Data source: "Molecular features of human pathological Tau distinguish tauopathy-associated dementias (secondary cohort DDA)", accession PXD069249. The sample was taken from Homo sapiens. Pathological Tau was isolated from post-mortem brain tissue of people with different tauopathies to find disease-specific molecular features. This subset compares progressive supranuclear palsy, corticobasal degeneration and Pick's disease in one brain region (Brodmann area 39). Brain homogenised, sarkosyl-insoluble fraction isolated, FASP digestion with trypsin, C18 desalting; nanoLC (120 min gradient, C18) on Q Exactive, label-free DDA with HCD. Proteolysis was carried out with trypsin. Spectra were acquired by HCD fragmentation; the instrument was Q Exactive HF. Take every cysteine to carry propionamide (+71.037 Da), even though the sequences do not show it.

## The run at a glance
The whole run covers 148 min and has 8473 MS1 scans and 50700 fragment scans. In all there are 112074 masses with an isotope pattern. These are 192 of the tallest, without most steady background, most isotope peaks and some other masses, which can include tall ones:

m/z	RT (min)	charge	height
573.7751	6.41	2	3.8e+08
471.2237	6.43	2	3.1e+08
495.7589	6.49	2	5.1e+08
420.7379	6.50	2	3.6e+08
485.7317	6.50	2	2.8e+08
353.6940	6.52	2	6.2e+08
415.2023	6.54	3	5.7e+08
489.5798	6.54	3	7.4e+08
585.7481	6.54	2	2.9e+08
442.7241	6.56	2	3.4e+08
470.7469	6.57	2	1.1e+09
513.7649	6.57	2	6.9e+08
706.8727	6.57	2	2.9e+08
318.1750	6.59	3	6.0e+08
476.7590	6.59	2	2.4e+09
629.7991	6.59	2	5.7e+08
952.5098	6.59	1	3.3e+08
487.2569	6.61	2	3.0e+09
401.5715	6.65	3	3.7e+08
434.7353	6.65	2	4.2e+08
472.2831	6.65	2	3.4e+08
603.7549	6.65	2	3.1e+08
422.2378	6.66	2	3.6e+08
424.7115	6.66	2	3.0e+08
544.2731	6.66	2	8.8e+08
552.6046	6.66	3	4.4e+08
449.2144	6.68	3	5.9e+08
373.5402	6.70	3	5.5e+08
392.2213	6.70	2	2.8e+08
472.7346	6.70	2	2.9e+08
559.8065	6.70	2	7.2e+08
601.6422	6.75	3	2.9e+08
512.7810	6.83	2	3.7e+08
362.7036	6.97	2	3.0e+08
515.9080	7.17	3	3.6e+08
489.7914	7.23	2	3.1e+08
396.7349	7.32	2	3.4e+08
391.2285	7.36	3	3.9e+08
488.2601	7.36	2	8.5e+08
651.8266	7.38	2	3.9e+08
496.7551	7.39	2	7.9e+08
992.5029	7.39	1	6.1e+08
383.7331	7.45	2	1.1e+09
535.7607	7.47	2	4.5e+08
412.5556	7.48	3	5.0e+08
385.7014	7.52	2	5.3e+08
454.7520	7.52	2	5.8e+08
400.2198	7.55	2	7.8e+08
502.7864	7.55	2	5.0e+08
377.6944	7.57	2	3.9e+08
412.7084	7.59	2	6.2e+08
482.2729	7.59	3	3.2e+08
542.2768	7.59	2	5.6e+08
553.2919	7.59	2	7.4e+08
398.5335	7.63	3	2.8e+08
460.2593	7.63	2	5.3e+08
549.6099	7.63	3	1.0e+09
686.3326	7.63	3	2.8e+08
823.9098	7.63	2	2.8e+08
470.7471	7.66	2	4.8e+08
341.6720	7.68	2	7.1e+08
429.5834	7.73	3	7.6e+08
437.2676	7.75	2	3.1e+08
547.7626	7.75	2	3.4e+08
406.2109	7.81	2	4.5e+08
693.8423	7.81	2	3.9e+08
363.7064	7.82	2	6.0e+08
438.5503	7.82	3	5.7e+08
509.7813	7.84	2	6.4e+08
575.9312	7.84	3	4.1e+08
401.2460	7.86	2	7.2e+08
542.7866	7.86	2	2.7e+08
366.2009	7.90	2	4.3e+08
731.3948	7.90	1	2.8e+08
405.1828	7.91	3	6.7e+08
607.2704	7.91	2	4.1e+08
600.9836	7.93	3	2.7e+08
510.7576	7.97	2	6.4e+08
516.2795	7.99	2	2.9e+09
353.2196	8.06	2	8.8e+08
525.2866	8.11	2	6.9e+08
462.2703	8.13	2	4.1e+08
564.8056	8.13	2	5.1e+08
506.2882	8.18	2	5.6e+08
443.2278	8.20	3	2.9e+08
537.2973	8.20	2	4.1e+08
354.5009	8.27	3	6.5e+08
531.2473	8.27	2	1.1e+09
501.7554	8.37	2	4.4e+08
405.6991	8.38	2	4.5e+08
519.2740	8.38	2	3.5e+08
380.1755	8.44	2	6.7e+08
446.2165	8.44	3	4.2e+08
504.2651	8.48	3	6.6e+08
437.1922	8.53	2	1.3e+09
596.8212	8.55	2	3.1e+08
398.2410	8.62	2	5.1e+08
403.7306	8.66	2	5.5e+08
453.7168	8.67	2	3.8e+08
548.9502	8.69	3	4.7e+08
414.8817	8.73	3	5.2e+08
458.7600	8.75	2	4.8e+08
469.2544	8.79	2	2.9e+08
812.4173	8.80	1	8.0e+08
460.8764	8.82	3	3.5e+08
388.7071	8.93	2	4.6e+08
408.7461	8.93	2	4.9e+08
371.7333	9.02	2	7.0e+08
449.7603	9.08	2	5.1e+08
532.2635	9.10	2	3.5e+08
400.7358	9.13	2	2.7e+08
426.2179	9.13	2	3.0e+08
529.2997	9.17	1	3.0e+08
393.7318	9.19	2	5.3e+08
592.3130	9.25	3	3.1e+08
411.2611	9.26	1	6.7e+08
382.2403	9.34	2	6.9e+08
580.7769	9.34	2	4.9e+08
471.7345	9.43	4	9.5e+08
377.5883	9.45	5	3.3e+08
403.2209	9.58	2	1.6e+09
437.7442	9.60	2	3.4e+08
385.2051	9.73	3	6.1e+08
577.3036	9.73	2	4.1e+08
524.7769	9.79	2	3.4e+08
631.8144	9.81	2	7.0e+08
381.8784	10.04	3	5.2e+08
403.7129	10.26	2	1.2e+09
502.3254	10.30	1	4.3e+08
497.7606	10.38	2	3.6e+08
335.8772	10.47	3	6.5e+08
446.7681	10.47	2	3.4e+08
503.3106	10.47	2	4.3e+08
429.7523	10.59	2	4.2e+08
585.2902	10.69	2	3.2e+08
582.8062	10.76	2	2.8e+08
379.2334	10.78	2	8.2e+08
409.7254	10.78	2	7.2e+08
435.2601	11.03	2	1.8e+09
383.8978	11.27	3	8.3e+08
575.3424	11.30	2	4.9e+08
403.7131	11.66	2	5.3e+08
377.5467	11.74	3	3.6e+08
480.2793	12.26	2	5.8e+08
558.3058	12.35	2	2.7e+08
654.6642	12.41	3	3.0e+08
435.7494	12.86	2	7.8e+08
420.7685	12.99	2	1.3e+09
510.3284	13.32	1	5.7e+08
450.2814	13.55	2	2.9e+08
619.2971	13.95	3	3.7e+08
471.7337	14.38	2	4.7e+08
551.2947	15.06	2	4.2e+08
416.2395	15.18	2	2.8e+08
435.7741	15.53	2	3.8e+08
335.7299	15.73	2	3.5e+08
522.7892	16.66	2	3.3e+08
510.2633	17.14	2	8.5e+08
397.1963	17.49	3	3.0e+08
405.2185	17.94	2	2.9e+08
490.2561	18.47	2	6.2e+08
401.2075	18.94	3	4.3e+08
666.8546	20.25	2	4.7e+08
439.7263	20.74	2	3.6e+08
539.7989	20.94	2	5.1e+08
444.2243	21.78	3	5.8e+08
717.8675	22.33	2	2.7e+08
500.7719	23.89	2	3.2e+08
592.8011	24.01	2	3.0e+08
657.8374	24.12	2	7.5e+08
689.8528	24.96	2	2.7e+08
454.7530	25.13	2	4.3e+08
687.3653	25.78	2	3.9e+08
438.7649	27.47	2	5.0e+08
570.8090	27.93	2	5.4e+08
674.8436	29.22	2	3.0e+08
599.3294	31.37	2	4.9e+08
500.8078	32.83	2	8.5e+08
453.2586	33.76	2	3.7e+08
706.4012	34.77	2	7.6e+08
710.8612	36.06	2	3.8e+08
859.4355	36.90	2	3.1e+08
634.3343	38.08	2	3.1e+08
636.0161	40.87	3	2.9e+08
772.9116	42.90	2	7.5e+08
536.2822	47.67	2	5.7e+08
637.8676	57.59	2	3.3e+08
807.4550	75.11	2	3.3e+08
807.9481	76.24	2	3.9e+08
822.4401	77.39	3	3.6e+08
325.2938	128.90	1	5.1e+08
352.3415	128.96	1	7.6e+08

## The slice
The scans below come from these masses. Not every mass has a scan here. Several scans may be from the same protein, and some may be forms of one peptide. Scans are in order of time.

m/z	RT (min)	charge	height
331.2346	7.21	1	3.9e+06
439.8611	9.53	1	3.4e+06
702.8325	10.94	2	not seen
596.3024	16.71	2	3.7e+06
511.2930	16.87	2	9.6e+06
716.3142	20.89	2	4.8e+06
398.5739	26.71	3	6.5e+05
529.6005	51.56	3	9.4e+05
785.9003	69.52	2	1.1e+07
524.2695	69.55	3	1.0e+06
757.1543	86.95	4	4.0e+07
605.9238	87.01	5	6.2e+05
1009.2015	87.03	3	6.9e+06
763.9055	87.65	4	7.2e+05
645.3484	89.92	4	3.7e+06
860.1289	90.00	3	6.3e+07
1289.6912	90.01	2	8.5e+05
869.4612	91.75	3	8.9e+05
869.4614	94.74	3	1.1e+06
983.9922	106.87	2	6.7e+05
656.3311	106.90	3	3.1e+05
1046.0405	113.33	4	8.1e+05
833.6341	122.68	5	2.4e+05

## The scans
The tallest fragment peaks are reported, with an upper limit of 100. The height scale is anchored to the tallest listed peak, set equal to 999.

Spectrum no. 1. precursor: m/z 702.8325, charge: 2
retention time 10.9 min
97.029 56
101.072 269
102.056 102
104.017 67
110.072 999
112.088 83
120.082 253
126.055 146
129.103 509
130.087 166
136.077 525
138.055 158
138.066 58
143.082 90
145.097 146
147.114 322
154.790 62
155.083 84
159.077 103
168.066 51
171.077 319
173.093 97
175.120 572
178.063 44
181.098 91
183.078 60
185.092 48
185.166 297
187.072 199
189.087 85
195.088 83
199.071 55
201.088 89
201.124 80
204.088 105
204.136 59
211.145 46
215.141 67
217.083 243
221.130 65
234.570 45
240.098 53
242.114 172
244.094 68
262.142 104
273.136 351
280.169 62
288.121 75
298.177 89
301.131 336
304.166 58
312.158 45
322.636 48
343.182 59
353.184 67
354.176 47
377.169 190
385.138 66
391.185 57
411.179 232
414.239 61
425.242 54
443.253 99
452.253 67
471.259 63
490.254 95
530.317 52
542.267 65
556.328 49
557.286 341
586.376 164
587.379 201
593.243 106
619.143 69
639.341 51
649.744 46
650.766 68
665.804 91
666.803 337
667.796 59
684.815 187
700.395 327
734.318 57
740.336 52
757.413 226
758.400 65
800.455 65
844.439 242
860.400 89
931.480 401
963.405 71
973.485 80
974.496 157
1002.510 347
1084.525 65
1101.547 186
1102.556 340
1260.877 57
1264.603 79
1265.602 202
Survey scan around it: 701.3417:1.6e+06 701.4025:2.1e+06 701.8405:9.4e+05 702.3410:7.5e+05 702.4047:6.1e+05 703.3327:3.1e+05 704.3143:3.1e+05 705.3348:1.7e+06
Peak labels:
129.103: y1-H2O
931.480: y9
1002.510: y10
700.395: y6
147.114: y1
844.439: y8
757.413: y7
187.072: b2
377.169: y3
242.114: int SGP
130.087: y1-NH3
262.142: y2
159.077: a2
102.056: Imm-E
490.254: y4
288.121: int SEA
385.138: b4-H2O
Top candidate: ADSEASSGPLLDDK - good, 90%
Protein: SLIT-ROBO Rho GTPase-activating protein 3 (SRGAP3, O43295)

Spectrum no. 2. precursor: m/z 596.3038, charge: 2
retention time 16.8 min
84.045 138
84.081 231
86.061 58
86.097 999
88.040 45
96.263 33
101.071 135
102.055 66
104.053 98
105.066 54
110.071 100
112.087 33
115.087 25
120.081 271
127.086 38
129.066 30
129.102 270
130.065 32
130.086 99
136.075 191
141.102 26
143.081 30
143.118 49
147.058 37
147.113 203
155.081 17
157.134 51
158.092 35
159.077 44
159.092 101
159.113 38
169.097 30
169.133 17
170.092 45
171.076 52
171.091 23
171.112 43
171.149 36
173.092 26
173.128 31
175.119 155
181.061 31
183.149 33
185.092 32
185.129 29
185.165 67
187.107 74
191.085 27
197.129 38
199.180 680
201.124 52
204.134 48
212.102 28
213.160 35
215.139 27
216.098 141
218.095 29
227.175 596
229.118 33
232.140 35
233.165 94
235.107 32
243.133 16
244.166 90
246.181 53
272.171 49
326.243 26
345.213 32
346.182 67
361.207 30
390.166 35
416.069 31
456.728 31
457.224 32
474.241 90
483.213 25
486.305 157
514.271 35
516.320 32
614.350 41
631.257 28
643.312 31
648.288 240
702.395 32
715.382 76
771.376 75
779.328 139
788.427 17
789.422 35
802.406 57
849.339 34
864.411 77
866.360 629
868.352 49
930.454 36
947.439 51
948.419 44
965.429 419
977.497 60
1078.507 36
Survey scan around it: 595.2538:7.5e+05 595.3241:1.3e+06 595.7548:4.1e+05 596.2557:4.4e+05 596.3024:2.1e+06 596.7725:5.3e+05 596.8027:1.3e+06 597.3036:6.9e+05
Peak labels:
86.097: Imm-L/I
199.180: a2
866.360: y7
227.175: b2
965.429: y8
648.288: y5
175.119: y1
779.328: y6
84.045: Imm-Q-NH3
101.071: Imm-Q
104.053: Imm-M
474.241: y4
187.107: int VS
185.165: int LV-CO
346.182: y3
159.113: int VS-CO
1078.507: y9
390.166: y6 2+
158.092: y1-NH3
213.160: int LV
849.339: y7-NH3
112.087: Imm-R-NH3
169.097: int VS-H2O
631.257: y5-NH3
326.243: b3
483.213: y8 2+
Top candidate: LLVSMCQGNR - firm, 99%
Protein: Annexin A7 (ANXA7, P20073)

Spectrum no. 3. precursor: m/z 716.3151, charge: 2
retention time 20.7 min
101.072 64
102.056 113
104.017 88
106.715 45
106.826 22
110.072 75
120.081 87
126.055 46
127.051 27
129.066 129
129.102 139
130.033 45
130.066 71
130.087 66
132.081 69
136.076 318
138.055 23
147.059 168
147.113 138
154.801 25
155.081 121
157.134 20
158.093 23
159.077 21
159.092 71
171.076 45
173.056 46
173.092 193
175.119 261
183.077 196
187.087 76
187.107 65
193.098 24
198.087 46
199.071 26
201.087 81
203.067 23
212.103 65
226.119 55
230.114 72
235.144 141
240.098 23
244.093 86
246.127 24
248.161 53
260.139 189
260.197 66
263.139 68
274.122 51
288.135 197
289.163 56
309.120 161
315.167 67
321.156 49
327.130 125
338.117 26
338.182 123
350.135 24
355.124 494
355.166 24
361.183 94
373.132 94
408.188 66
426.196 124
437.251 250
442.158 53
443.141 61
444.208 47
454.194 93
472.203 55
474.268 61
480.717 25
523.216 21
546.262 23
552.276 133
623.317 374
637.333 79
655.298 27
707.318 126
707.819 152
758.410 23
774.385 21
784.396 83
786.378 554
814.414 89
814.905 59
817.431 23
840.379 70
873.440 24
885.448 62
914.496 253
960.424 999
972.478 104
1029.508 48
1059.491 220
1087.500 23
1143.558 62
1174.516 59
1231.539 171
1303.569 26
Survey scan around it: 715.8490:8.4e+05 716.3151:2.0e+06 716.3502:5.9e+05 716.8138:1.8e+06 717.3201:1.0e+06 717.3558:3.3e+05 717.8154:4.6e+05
Peak labels:
960.424: y7
786.378: y6
355.124: b4-H2O
623.317: y5
136.076: Imm-Y
175.119: y1
437.251: y3
1059.491: y8
183.077: b2-H2O
173.092: a2
1231.539: y10
235.144: int VY-CO
552.276: y4
129.066: int AG
338.182: y2
102.056: a1
373.132: b4
454.194: b5-H2O
244.093: int AGD
201.087: b2
230.114: a3
263.139: int VY
101.072: int AG-CO
1174.516: y9
472.203: b5
274.122: int VC
321.156: y2-NH3
444.208: a5
173.056: int GD
338.117: int CY
480.717: y7 2+
246.127: int VC-CO
350.135: int YAD
158.093: y1-NH3
240.098: b3-H2O
Top candidate: EAGDVCYADVYR - firm, 99%
Protein: Serine/arginine-rich splicing factor 1 (SRSF1, Q07955)
Likely co-fragmented peptide: QSEDSTFYLGER, charge 2, m/z 716.32; its peaks: y3 361.183, y4 474.268, y5 637.333, y6 784.396, y7 885.448, y8 972.478, y9 1087.500

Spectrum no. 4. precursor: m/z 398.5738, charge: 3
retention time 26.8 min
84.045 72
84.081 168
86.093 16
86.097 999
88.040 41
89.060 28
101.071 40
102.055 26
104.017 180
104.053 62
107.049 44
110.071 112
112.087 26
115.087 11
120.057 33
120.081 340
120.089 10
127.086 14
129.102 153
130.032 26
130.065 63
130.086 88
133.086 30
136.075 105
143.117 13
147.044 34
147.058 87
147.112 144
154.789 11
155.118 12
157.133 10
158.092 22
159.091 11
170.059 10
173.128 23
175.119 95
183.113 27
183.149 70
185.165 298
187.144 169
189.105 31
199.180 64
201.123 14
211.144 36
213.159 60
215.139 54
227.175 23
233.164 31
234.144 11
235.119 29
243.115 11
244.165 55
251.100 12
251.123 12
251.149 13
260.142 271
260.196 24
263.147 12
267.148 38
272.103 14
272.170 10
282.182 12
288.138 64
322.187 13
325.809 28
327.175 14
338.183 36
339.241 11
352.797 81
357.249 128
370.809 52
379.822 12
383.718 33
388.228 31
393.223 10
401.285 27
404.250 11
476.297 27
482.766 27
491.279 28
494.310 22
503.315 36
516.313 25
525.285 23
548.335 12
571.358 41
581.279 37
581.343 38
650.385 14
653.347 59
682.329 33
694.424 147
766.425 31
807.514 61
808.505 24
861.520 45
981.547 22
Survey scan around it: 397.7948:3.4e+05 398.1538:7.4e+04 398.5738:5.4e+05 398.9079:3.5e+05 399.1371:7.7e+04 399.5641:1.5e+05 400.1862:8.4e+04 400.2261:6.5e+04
Peak labels:
86.097: Imm-L/I
185.165: a2
84.081: Imm-K-NH3
129.102: y1-H2O
694.424: y6
147.112: y1
357.249: y3
110.071: Imm-H
130.086: y1-NH3
807.514: y7
213.159: b2
581.343: y5
338.183: int LSH
491.279: y8 2+
476.297: y4-H2O
482.766: y8-NH3 2+
260.196: y2
494.310: y4
981.547: y8
404.250: y7 2+
339.241: y3-H2O
Top candidate: VICILSHPIK - firm, 99%
Protein: Rab GDP dissociation inhibitor beta (GDI2, P50395)

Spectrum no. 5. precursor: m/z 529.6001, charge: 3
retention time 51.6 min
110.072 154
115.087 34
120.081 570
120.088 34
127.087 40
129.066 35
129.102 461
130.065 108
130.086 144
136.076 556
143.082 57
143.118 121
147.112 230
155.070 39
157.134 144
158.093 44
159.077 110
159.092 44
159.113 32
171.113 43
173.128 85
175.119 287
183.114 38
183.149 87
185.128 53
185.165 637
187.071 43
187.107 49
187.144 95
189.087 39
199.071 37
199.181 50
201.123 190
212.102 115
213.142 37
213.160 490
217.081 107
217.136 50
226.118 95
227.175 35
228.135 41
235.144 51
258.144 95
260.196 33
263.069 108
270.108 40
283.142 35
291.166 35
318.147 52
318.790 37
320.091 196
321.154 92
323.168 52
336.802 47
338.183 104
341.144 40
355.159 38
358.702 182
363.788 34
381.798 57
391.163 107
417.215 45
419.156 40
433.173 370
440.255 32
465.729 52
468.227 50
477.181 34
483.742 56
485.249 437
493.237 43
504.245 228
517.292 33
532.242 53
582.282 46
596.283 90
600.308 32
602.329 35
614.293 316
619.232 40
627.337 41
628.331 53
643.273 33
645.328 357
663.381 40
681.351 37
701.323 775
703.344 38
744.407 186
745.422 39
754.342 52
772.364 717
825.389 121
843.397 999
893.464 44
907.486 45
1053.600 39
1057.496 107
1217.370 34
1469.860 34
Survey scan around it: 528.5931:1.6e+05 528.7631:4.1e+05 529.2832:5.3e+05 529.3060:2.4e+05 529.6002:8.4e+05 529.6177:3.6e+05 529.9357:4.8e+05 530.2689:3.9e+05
Peak labels:
843.397: y7
701.323: y5
772.364: y6
185.165: a2
120.081: Imm-F
136.076: Imm-Y
213.160: b2
485.249: y3
433.173: int IGM(ox)D
645.328: b6
614.293: y4
175.119: y1
320.091: int GM(ox)D
825.389: y7-H2O
143.118: int IG-CO
159.077: int AS
263.069: int M(ox)D
1057.496: y9
217.081: int SE
338.183: y2
321.154: y2-NH3
596.283: y4-H2O
143.082: int AA
754.342: y6-H2O
318.147: int IGM(ox)
468.227: y3-NH3
417.215: int VIGM(ox)
158.093: y1-NH3
171.113: int IG
419.156: int GM(ox)DV
189.087: int SE-CO
199.071: int SE-H2O
115.087: int AA-CO
Top candidate: IVIGM(ox)DVAASEFYR - firm, 99%
Protein: Gamma-enolase (ENO2, P09104)

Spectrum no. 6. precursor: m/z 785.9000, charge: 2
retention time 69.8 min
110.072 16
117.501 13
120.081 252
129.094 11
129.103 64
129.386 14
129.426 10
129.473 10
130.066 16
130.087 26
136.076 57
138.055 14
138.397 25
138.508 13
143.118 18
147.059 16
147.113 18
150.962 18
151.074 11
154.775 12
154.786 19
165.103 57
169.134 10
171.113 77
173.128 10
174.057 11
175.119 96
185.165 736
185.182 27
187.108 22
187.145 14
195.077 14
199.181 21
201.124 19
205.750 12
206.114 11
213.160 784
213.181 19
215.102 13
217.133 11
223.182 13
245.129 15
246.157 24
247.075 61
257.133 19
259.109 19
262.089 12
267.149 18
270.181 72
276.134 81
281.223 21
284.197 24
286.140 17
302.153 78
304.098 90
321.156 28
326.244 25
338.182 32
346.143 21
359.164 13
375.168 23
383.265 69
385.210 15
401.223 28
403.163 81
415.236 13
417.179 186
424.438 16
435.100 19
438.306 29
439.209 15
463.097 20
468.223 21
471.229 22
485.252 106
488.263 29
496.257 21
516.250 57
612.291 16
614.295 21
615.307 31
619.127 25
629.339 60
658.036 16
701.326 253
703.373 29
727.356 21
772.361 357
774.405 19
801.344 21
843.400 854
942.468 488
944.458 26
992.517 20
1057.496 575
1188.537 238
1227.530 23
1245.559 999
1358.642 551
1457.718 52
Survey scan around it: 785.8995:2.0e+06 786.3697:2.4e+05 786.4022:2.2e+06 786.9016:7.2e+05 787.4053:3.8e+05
Against scan 5, this peptide measures about 15.99 Da lighter. Shared peaks include scan 5's y1, y2, y3, y4, y5, y6, y7 and y9. Moved by the same mass: scan 5's b6 to 629.339.
Peak labels:
1245.559: y11
843.400: y7
213.160: b2
185.165: a2
1057.496: y9
1358.642: y12
942.468: y8
772.361: y6
701.326: y5
120.081: Imm-F
1188.537: y10
417.179: int IGMD
485.252: y3
175.119: y1
304.098: int GMD
403.163: int GMDV
302.153: int IGM
171.113: int IG
270.181: int VIG
383.265: b4
247.075: int MD
629.339: b6
136.076: Imm-Y
1457.718: y13
338.182: y2
401.223: int VIGM
321.156: y2-NH3
326.244: b3
187.108: int DV-CO
346.143: int MDV
614.295: y4
468.223: y3-NH3
143.118: int IG-CO
286.140: int DVA
215.102: int DV
Top candidate: IVIGMDVAASEFYR - firm, 99%
Protein: Gamma-enolase (ENO2, P09104)

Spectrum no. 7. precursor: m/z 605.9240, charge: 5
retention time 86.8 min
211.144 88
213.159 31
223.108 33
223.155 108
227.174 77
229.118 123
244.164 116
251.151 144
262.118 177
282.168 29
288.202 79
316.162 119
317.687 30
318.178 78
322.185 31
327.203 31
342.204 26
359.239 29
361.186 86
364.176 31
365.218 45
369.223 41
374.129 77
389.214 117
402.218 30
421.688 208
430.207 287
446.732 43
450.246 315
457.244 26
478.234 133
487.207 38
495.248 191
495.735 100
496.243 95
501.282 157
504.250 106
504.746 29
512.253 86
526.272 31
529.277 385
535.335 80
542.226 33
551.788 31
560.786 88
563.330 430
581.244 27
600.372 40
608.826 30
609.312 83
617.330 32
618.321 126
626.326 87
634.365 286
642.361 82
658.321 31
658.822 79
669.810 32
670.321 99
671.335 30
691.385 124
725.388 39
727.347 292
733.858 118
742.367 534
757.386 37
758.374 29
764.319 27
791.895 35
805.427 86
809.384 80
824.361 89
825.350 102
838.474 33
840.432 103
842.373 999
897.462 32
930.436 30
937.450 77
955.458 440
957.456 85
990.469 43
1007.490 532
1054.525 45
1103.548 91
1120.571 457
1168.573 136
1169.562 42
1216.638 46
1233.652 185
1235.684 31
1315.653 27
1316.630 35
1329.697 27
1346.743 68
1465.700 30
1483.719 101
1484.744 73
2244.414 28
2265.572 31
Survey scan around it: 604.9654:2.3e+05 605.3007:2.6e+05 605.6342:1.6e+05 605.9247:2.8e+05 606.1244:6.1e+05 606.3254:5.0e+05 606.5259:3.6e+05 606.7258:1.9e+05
Peak labels:
842.373: y9
742.367: y15 2+
1007.490: b10
1120.571: b11
955.458: y10
563.330: b5
529.277: int PAFNV
450.246: b4
727.347: y8
430.207: int PAFN
634.365: b6
421.688: y9 2+
495.248: y15 3+
1233.652: b12
262.118: int FN
251.151: b2
1168.573: y12
478.234: y10 2+
691.385: b7
229.118: int DL
316.162: int PAF
733.858: y15-NH3 2+
389.214: y4
223.155: a2
504.250: b10 2+
840.432: y17 2+
825.350: y9-NH3
1483.719: y15
495.735: b10-NH3 2+
670.321: y7
1103.548: b11-NH3
824.361: y9-H2O
211.144: int LP
560.786: b11 2+
626.326: int PVPAFN
805.427: b8
361.186: int FNV
642.361: int PAFNVI
535.335: a5
318.178: y3
227.174: int LI
937.450: y10-H2O
374.129: int GNSD
1346.743: b13
1216.638: b12-NH3
1054.525: y11
365.218: int PVPA
990.469: b10-NH3
446.732: b9 2+
791.895: y16 2+
617.330: b12 2+
364.176: y8 2+
327.203: int NVI
213.159: int VI
526.272: y5
551.788: b11-H2O 2+
658.321: y13 2+
322.185: b3
317.687: b6 2+
1465.700: y15-H2O
608.826: b12-NH3 2+
282.168: b5 2+
1329.697: b13-NH3
1315.653: y13
342.204: int DLI
Top candidate: HIAQLAGNSDLILPVPAFNVIN(deam)GGSHAGNK - firm, 99%
Protein: Gamma-enolase (ENO2, P09104)

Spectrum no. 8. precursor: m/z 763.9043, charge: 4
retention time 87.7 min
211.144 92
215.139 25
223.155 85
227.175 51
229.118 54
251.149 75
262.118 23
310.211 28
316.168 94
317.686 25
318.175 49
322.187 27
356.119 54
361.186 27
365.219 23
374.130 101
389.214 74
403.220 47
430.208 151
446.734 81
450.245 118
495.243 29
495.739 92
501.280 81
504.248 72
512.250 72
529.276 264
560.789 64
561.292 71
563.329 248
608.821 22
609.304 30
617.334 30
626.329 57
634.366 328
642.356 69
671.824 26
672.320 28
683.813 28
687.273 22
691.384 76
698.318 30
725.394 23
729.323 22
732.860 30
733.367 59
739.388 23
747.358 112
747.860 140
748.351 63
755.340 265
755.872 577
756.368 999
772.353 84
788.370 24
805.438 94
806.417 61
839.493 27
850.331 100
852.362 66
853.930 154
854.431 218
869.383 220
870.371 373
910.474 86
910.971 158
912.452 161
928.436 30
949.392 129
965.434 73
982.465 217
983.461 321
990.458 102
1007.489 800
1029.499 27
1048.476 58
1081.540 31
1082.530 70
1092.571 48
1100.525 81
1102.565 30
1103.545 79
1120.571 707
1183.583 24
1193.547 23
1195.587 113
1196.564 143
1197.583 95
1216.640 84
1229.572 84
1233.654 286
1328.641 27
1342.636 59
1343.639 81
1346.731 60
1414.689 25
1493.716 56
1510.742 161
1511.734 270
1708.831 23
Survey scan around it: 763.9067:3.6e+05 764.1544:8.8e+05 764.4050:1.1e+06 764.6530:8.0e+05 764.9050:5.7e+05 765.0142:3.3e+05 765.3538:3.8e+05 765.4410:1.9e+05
Against scan 7, the neutral mass is about 27.00 Da heavier. The peaks in common include that scan's b10 2+, b11, b11 2+, b12, b12 2+, b13, y3 and y4. Shifted by that mass: scan 7's y9 to 869.383, y10 to 982.465, y11 to 1081.540, y12 to 1195.587, y13 to 1342.636.
Peak labels:
756.368: y15 2+ M+1
1007.489: b10
1120.571: b11
755.872: y15 2+
634.366: b6
1233.654: b12
1511.734: y15 M+1
755.340: y8
529.276: int PAFNV
563.329: b5
869.383: y9
854.431: y17 2+ M+1
982.465: y10
1510.742: y15
910.971: y18 2+ M+1
853.930: y17 2+
430.208: int PAFN
747.860: y15-NH3 2+ M+1
450.245: b4
1195.587: y12
747.358: y15-NH3 2+
990.458: b10-NH3
374.130: int GNSD
805.438: b8
495.739: b10-NH3 2+
211.144: int LP
910.474: y18 2+
223.155: a2
1216.640: b12-NH3
446.734: b9 2+
1343.639: y13 M+1
1103.545: b11-NH3
691.384: b7
251.149: b2
389.214: y4
965.434: y10-NH3
504.248: b10 2+
561.292: b11 2+ M+1
642.356: int PAFNVI
852.362: y9-NH3
560.789: b11 2+
1346.731: b13
1342.636: y13
626.329: int PVPAFN
1493.716: y15-NH3
229.118: int DL
227.175: int LI
318.175: y3
1092.571: a11
403.220: b8 2+
1081.540: y11
1102.565: b11-H2O
698.318: y7
617.334: b12 2+
495.243: b10-H2O 2+
310.211: int LPV
672.320: y13 2+ M+1
361.186: y11 3+
322.187: b3
671.824: y13 2+
317.686: b6 2+
262.118: int FN
365.219: int PVPA
608.821: b12-NH3 2+
Top candidate: HIAQLAGNSDLILPVPAFNVINGGS(fo)HAGNK - good, 85%
Protein: Gamma-enolase (ENO2, P09104)

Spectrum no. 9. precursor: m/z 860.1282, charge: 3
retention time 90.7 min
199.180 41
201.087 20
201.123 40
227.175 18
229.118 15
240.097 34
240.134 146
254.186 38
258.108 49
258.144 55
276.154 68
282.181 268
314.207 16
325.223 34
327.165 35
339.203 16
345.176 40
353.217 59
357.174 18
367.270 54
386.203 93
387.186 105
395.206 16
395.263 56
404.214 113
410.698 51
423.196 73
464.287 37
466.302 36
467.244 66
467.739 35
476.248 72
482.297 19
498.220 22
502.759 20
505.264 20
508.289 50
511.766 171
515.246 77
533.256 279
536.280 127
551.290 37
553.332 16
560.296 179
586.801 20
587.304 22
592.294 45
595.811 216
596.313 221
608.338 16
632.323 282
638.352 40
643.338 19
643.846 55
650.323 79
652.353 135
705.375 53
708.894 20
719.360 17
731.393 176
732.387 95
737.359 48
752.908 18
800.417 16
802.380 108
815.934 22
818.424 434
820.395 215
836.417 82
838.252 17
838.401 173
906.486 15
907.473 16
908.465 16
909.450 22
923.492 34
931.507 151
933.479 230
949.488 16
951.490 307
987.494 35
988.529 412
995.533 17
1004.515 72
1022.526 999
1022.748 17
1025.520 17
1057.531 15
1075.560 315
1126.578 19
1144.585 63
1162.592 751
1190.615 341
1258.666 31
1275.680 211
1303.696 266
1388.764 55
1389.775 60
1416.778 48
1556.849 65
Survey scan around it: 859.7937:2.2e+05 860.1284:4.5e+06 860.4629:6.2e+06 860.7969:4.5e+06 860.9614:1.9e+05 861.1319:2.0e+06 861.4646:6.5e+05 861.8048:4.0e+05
Peak labels:
1022.526: b10
1162.592: y11
818.424: y7
988.529: y9
1190.615: b12
1075.560: y10
951.490: b9
632.323: y5
533.256: y4
282.181: int IAP
1303.696: b13
933.479: b9-H2O
596.313: b12 2+ M+1
595.811: b12 2+
820.395: b8-H2O
1275.680: y12
560.296: b11 2+
731.393: y6
838.401: b8
511.766: b10 2+
931.507: y8
240.134: int APA
652.353: b13 2+
536.280: b5
404.214: y3
387.186: y3-NH3
386.203: y3-H2O
650.323: b6
515.246: y4-H2O
423.196: b4
476.248: b9 2+
1004.515: b10-H2O
276.154: y2
467.244: b9-H2O 2+
1556.849: y15
1144.585: y11-H2O
1389.775: y13 M+1
353.217: int IAPA
395.263: int PALI
258.144: a3
1388.764: y13
643.846: b13-NH3 2+
410.698: b8-H2O 2+
508.289: a5
258.108: int EQ
737.359: b7
1416.778: b14
199.180: int LI-CO
345.176: int ISSG
201.123: int IS
551.290: b11-H2O 2+
467.739: b9-NH3 2+
240.097: int EQ-H2O
923.492: a9
587.304: b12-NH3 2+
502.759: b10-H2O 2+
708.894: b14 2+
586.801: b12-H2O 2+
482.297: int PALIS
357.174: int VEQ
227.175: int LI
395.206: a4
314.207: int LIS
800.417: y7-H2O
229.118: int VE
Top candidate: AVDHINSTIAPALISSGLSVVEQEK - firm, 99%
Protein: Gamma-enolase (ENO2, P09104)

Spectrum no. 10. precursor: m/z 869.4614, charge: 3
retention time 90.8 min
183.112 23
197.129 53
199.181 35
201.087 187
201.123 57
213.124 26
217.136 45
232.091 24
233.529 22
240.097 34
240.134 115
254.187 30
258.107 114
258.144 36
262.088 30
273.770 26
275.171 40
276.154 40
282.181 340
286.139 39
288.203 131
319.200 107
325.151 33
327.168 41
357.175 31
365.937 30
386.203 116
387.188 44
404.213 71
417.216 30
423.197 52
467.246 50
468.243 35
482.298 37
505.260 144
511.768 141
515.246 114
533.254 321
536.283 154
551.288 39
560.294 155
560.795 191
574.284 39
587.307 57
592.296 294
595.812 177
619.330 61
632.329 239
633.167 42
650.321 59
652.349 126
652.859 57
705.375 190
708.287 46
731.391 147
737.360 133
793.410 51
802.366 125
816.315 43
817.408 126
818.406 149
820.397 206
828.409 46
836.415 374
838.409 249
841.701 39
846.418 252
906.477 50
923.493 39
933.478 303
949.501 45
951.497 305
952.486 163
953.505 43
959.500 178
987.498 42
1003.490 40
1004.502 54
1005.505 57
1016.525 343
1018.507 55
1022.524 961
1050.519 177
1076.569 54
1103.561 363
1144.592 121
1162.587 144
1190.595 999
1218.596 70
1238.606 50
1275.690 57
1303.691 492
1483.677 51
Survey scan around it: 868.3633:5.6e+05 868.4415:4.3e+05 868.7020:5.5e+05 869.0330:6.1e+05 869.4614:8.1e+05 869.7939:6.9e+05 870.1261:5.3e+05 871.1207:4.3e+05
Compared with scan 9, this peptide measures about 28.00 Da heavier. Recurring here: that scan's b12 2+, b13, b13 2+, y2, y3, y4, y5 and y6. Shifted by that mass: that scan's y7 to 846.418, y8 to 959.500, y9 to 1016.525, y10 to 1103.561.
Peak labels:
1190.595: b12
1022.524: b10
1303.691: b13
1103.561: y10
1016.525: y9
282.181: int IAP
533.254: y4
951.497: b9
933.478: b9-H2O
846.418: y7
838.409: b8
632.329: y5
820.397: b8-H2O
560.795: b11 2+ M+1
959.500: y8
595.812: b12 2+
560.294: b11 2+
536.283: b5
731.391: y6
511.768: b10 2+
737.360: b7
652.349: b13 2+
386.203: y3-H2O
240.134: int APA
258.107: int EQ
515.246: y4-H2O
404.213: y3
650.321: b6
201.123: int IS
1005.505: b10-NH3
587.307: b12-NH3 2+
1004.502: b10-H2O
423.197: b4
467.246: b9-H2O 2+
828.409: y7-H2O
387.188: y3-NH3
276.154: y2
286.139: b3
923.493: a9
551.288: b11-H2O 2+
482.298: int PALIS
258.144: a3
240.097: int EQ-H2O
357.175: int VEQ
232.091: int SSG
183.112: int IS-H2O
Top candidate: AVDHINSTIAPALISSGLS(fo)VVEQEK - good, 90%
Protein: Gamma-enolase (ENO2, P09104)

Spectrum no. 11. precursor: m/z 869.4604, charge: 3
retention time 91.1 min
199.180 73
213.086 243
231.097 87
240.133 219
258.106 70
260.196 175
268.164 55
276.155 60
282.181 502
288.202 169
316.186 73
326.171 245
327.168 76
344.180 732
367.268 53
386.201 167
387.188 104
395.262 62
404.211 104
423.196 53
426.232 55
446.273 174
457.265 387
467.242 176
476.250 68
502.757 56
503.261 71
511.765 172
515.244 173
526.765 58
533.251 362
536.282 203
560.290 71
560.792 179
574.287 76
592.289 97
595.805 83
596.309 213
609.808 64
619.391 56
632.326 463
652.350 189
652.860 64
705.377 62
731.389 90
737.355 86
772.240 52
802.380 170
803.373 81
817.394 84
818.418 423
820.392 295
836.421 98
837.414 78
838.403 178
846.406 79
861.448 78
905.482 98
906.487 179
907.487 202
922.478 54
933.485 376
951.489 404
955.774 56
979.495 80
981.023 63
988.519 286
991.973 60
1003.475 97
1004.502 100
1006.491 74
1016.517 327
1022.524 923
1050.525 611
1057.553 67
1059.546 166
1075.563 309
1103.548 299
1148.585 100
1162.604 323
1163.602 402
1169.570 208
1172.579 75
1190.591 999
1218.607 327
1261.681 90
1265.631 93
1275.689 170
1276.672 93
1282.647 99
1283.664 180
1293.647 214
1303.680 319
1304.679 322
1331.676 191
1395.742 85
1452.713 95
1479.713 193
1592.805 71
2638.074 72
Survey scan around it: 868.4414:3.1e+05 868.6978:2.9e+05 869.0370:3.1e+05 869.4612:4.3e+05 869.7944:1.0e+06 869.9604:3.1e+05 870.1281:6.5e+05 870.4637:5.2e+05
Peak labels: none made
Top candidate: unassigned

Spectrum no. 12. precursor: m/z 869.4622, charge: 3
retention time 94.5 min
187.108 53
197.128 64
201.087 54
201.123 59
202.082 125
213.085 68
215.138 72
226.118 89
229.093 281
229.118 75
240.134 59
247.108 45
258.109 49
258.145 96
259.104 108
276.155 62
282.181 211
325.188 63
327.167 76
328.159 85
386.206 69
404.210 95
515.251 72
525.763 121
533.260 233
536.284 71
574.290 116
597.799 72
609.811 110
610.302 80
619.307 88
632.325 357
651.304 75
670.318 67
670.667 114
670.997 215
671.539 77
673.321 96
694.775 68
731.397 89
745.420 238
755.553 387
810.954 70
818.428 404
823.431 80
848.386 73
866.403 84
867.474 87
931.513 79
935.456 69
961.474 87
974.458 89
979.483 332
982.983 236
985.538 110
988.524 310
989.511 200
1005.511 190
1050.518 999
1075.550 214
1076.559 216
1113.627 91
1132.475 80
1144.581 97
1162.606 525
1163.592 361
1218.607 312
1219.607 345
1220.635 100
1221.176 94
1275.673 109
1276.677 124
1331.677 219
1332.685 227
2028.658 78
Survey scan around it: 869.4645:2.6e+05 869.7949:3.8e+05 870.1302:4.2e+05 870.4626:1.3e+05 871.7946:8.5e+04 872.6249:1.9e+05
The same precursor as scan 10, but 4 min later. A modification may sit on another residue here, which would move the fragments between the two sites. Recurring here: that scan's b5, y2, y3, y4, y5 and y6.
Peak labels:
1050.518: b10
1162.606: y11
818.428: y7
632.325: y5
1219.607: b12 M+1
979.483: b9
1218.607: b12
988.524: y9
533.260: y4
1332.685: b13 M+1
1331.677: b13
1076.559: y10 M+1
1075.550: y10
282.181: int IAP
1276.677: y12 M+1
525.763: b10 2+
574.290: b11 2+
609.811: b12 2+
1275.673: y12
1144.581: y11-H2O
258.145: a3
404.210: y3
731.397: y6
961.474: b9-H2O
866.403: b8
931.513: y8
229.118: int VE
848.386: b8-H2O
515.251: y4-H2O
215.138: int TI
536.284: b5
386.206: y3-H2O
197.128: int TI-H2O
276.155: y2
201.123: int IS
240.134: int APA
187.108: int SV
258.109: int EQ
Top candidate: AVDHINS(fo)TIAPALISSGLSVVEQEK - tentative, 60% / AVDHINST(fo)IAPALISSGLSVVEQEK - speculative, 25%
Positional isomers that this scan does not fully resolve.
Protein: Gamma-enolase (ENO2, P09104)

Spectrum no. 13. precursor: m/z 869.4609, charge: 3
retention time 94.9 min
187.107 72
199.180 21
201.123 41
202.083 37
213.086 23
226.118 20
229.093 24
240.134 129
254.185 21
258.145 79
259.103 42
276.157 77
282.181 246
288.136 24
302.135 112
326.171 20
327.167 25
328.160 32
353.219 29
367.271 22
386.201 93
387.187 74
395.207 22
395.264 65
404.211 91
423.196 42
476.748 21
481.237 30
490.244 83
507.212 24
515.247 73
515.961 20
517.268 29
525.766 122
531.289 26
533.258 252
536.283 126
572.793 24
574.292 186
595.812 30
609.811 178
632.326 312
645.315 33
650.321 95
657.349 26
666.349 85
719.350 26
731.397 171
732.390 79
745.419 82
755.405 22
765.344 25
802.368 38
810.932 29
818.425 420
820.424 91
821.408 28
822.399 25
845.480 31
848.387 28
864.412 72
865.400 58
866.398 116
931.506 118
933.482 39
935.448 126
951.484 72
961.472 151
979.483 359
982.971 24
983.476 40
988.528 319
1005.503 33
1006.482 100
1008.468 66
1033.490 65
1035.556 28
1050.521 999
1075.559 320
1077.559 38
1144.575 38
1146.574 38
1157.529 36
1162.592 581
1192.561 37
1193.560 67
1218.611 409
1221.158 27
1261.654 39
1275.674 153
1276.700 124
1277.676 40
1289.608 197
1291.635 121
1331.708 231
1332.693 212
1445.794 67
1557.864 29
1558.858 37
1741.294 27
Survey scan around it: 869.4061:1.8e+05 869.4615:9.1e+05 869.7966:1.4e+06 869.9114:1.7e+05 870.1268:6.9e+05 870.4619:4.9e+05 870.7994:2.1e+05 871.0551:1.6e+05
The same precursor as scan 10, but 4 min later. A modification may sit on another residue here, which would move the fragments between the two sites. The peaks in common include that scan's b4, b5, b6, y2, y3, y4, y5 and y6.
Peak labels:
1050.521: b10
1162.592: y11
818.425: y7
1218.611: b12
979.483: b9
1075.559: y10
988.528: y9
632.326: y5
533.258: y4
282.181: int IAP
1331.708: b13
574.292: b11 2+
609.811: b12 2+
731.397: y6
1275.674: y12
961.472: b9-H2O
240.134: int APA
536.283: b5
525.766: b10 2+
931.506: y8
866.398: b8
650.321: b6
386.201: y3-H2O
404.211: y3
666.349: b13 2+
490.244: b9 2+
258.145: a3
276.157: y2
387.187: y3-NH3
515.247: y4-H2O
951.484: a9
187.107: int SV
395.264: int PALI
1033.490: b10-NH3
423.196: b4
201.123: int IS
1144.575: y11-H2O
481.237: b9-H2O 2+
353.219: int IAPA
848.387: b8-H2O
657.349: b13-H2O 2+
765.344: b7
572.793: y11-H2O 2+
395.207: a4
Top candidate: AVDHINS(fo)TIAPALISSGLSVVEQEK - tentative, 55% / AVDHINST(fo)IAPALISSGLSVVEQEK - speculative, 35%
Positional isomers that this scan does not fully resolve.
Protein: Gamma-enolase (ENO2, P09104)

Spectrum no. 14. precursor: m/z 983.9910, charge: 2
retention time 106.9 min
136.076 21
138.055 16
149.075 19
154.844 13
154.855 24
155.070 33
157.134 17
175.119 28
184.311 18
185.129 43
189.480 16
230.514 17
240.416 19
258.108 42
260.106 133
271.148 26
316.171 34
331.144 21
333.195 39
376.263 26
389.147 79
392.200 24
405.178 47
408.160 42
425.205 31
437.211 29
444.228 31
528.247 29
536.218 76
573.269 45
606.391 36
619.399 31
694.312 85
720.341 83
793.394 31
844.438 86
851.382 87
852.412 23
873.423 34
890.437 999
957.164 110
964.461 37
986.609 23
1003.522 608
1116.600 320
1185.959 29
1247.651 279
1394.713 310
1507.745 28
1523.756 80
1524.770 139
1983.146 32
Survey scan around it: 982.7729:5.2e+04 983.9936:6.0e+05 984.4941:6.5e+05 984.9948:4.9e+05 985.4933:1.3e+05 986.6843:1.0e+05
Peak labels:
890.437: y8
1003.522: y9
1116.600: y10
1394.713: y12
1247.651: y11
1524.770: y13 M+1
260.106: int MQ
851.382: b7
694.312: y6
720.341: b6
1523.756: y13
389.147: int MQE
536.218: int MQEF
405.178: int QEF
573.269: b5
185.129: b2
408.160: int EFM
258.108: int QE
964.461: b8
316.171: b3
873.423: y8-NH3
444.228: b4
793.394: y7
437.211: y3
175.119: y1
392.200: int FMI
331.144: int AMQ
157.134: a2
Top candidate: LAMQEFMILPVGAES(fo)FR - good, 85%
Protein: Gamma-enolase (ENO2, P09104)

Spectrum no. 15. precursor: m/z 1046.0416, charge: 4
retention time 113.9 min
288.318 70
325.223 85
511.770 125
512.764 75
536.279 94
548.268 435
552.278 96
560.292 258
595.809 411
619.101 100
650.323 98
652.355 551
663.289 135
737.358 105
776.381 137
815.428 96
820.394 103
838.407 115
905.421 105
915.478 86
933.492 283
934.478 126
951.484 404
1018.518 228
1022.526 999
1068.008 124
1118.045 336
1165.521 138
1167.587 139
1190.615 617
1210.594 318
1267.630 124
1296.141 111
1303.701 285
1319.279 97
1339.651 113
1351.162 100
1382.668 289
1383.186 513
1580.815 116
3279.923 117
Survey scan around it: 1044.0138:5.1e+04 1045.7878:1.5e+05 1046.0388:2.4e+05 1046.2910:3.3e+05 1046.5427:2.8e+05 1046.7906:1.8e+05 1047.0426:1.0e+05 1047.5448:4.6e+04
Peak labels:
1022.526: b10
1190.615: b12
652.355: b13 2+
548.268: y5
595.809: b12 2+
951.484: b9
1210.594: y21 2+
1382.668: y25 2+
1303.701: b13
933.492: b9-H2O
560.292: b11 2+
1018.518: y9
1165.521: y10
776.381: y7
663.289: y6
511.770: b10 2+
1068.008: y18 2+
838.407: b8
905.421: y8
737.358: b7
820.394: b8-H2O
650.323: b6
815.428: b17-H2O 2+
536.279: b5
915.478: b19-H2O 2+
Top candidate: AVDHINSTIAPALISSGLSVVEQEKLDNLM(ox)LELDGTENK via the M+1 peak - tentative, 40% / AVDHINSTIAPALISSGLSVVEQEKLDN(deam)LM(ox)LELDGTENK - speculative, 35% / AVDHINSTIAPALISSGLSVVEQ(deam)EKLDNLM(ox)LELDGTENK - speculative, 10%
Protein: Gamma-enolase (ENO2, P09104)

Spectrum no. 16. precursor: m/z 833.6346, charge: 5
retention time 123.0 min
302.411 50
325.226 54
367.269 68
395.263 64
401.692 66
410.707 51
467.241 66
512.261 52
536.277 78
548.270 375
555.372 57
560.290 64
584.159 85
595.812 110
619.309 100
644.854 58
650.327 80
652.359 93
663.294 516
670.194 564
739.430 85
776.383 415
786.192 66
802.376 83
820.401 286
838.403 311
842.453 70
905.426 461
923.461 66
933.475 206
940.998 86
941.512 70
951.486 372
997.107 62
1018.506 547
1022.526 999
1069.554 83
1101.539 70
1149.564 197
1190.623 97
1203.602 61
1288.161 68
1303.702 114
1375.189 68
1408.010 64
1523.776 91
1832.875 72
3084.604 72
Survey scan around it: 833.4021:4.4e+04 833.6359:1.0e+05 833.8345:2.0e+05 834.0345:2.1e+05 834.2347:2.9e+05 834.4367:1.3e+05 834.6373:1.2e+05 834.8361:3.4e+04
Compared with scan 9, this peptide measures about 1585.77 Da heavier. The peaks in common include that scan's b8, b9, b10, b11 2+, b12, b12 2+, b13 and b13 2+.
Peak labels:
1022.526: b10
1018.506: y9
663.294: y6
905.426: y8
776.383: y7
548.270: y5
951.486: b9
838.403: b8
820.401: b8-H2O
933.475: b9-H2O
1149.564: y10
1303.702: b13
595.812: b12 2+
1190.623: b12
652.359: b13 2+
650.327: b6
536.277: b5
467.241: b9-H2O 2+
560.290: b11 2+
395.263: int PALI
410.707: b8-H2O 2+
Top candidate: AVDHINSTIAPALISSGLSVVEQEKLDNLMLELDGTENK - good, 90%
Protein: Gamma-enolase (ENO2, P09104)

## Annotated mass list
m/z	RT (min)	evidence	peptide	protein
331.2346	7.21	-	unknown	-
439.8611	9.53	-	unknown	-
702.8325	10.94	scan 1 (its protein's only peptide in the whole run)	ADSEASSGPLLDDK	SRGAP3 (rests on one peptide)
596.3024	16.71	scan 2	LLVSMCQGNR	ANXA7
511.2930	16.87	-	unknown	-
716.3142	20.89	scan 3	EAGDVCYADVYR	SRSF1
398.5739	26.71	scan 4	VICILSHPIK	GDI2
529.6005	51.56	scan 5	IVIGM(ox)DVAASEFYR	ENO2
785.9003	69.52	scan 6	IVIGMDVAASEFYR	ENO2
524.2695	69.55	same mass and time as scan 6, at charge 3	IVIGMDVAASEFYR	ENO2
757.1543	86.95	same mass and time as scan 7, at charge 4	HIAQLAGNSDLILPVPAFNVIN(deam)GGSHAGNK	ENO2
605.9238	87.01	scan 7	HIAQLAGNSDLILPVPAFNVIN(deam)GGSHAGNK	ENO2
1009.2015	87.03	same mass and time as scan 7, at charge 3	HIAQLAGNSDLILPVPAFNVIN(deam)GGSHAGNK	ENO2
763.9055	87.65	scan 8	HIAQLAGNSDLILPVPAFNVINGGS(fo)HAGNK	ENO2
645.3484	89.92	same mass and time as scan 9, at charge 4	AVDHINSTIAPALISSGLSVVEQEK	ENO2
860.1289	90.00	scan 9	AVDHINSTIAPALISSGLSVVEQEK	ENO2
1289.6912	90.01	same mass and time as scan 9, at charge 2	AVDHINSTIAPALISSGLSVVEQEK	ENO2
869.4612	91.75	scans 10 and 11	AVDHINSTIAPALISSGLS(fo)VVEQEK	ENO2
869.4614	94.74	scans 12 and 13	AVDHINS(fo)TIAPALISSGLSVVEQEK (site uncertain)	ENO2
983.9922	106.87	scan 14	LAMQEFMILPVGAES(fo)FR	ENO2
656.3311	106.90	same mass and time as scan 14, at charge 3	LAMQEFMILPVGAES(fo)FR	ENO2
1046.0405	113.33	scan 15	AVDHINSTIAPALISSGLSVVEQEKLDNLM(ox)LELDGTENK via the M+1 peak (modification uncertain)	ENO2
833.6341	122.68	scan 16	AVDHINSTIAPALISSGLSVVEQEKLDNLMLELDGTENK	ENO2

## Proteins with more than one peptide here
- Scans 5, 6, 7, 8, 9, 10, 12, 13, 14, 15 and 16: 5 peptides of Gamma-enolase (ENO2, P09104). These scans cover residues 65-103, 133-179 and 240-253 of its 434 residues.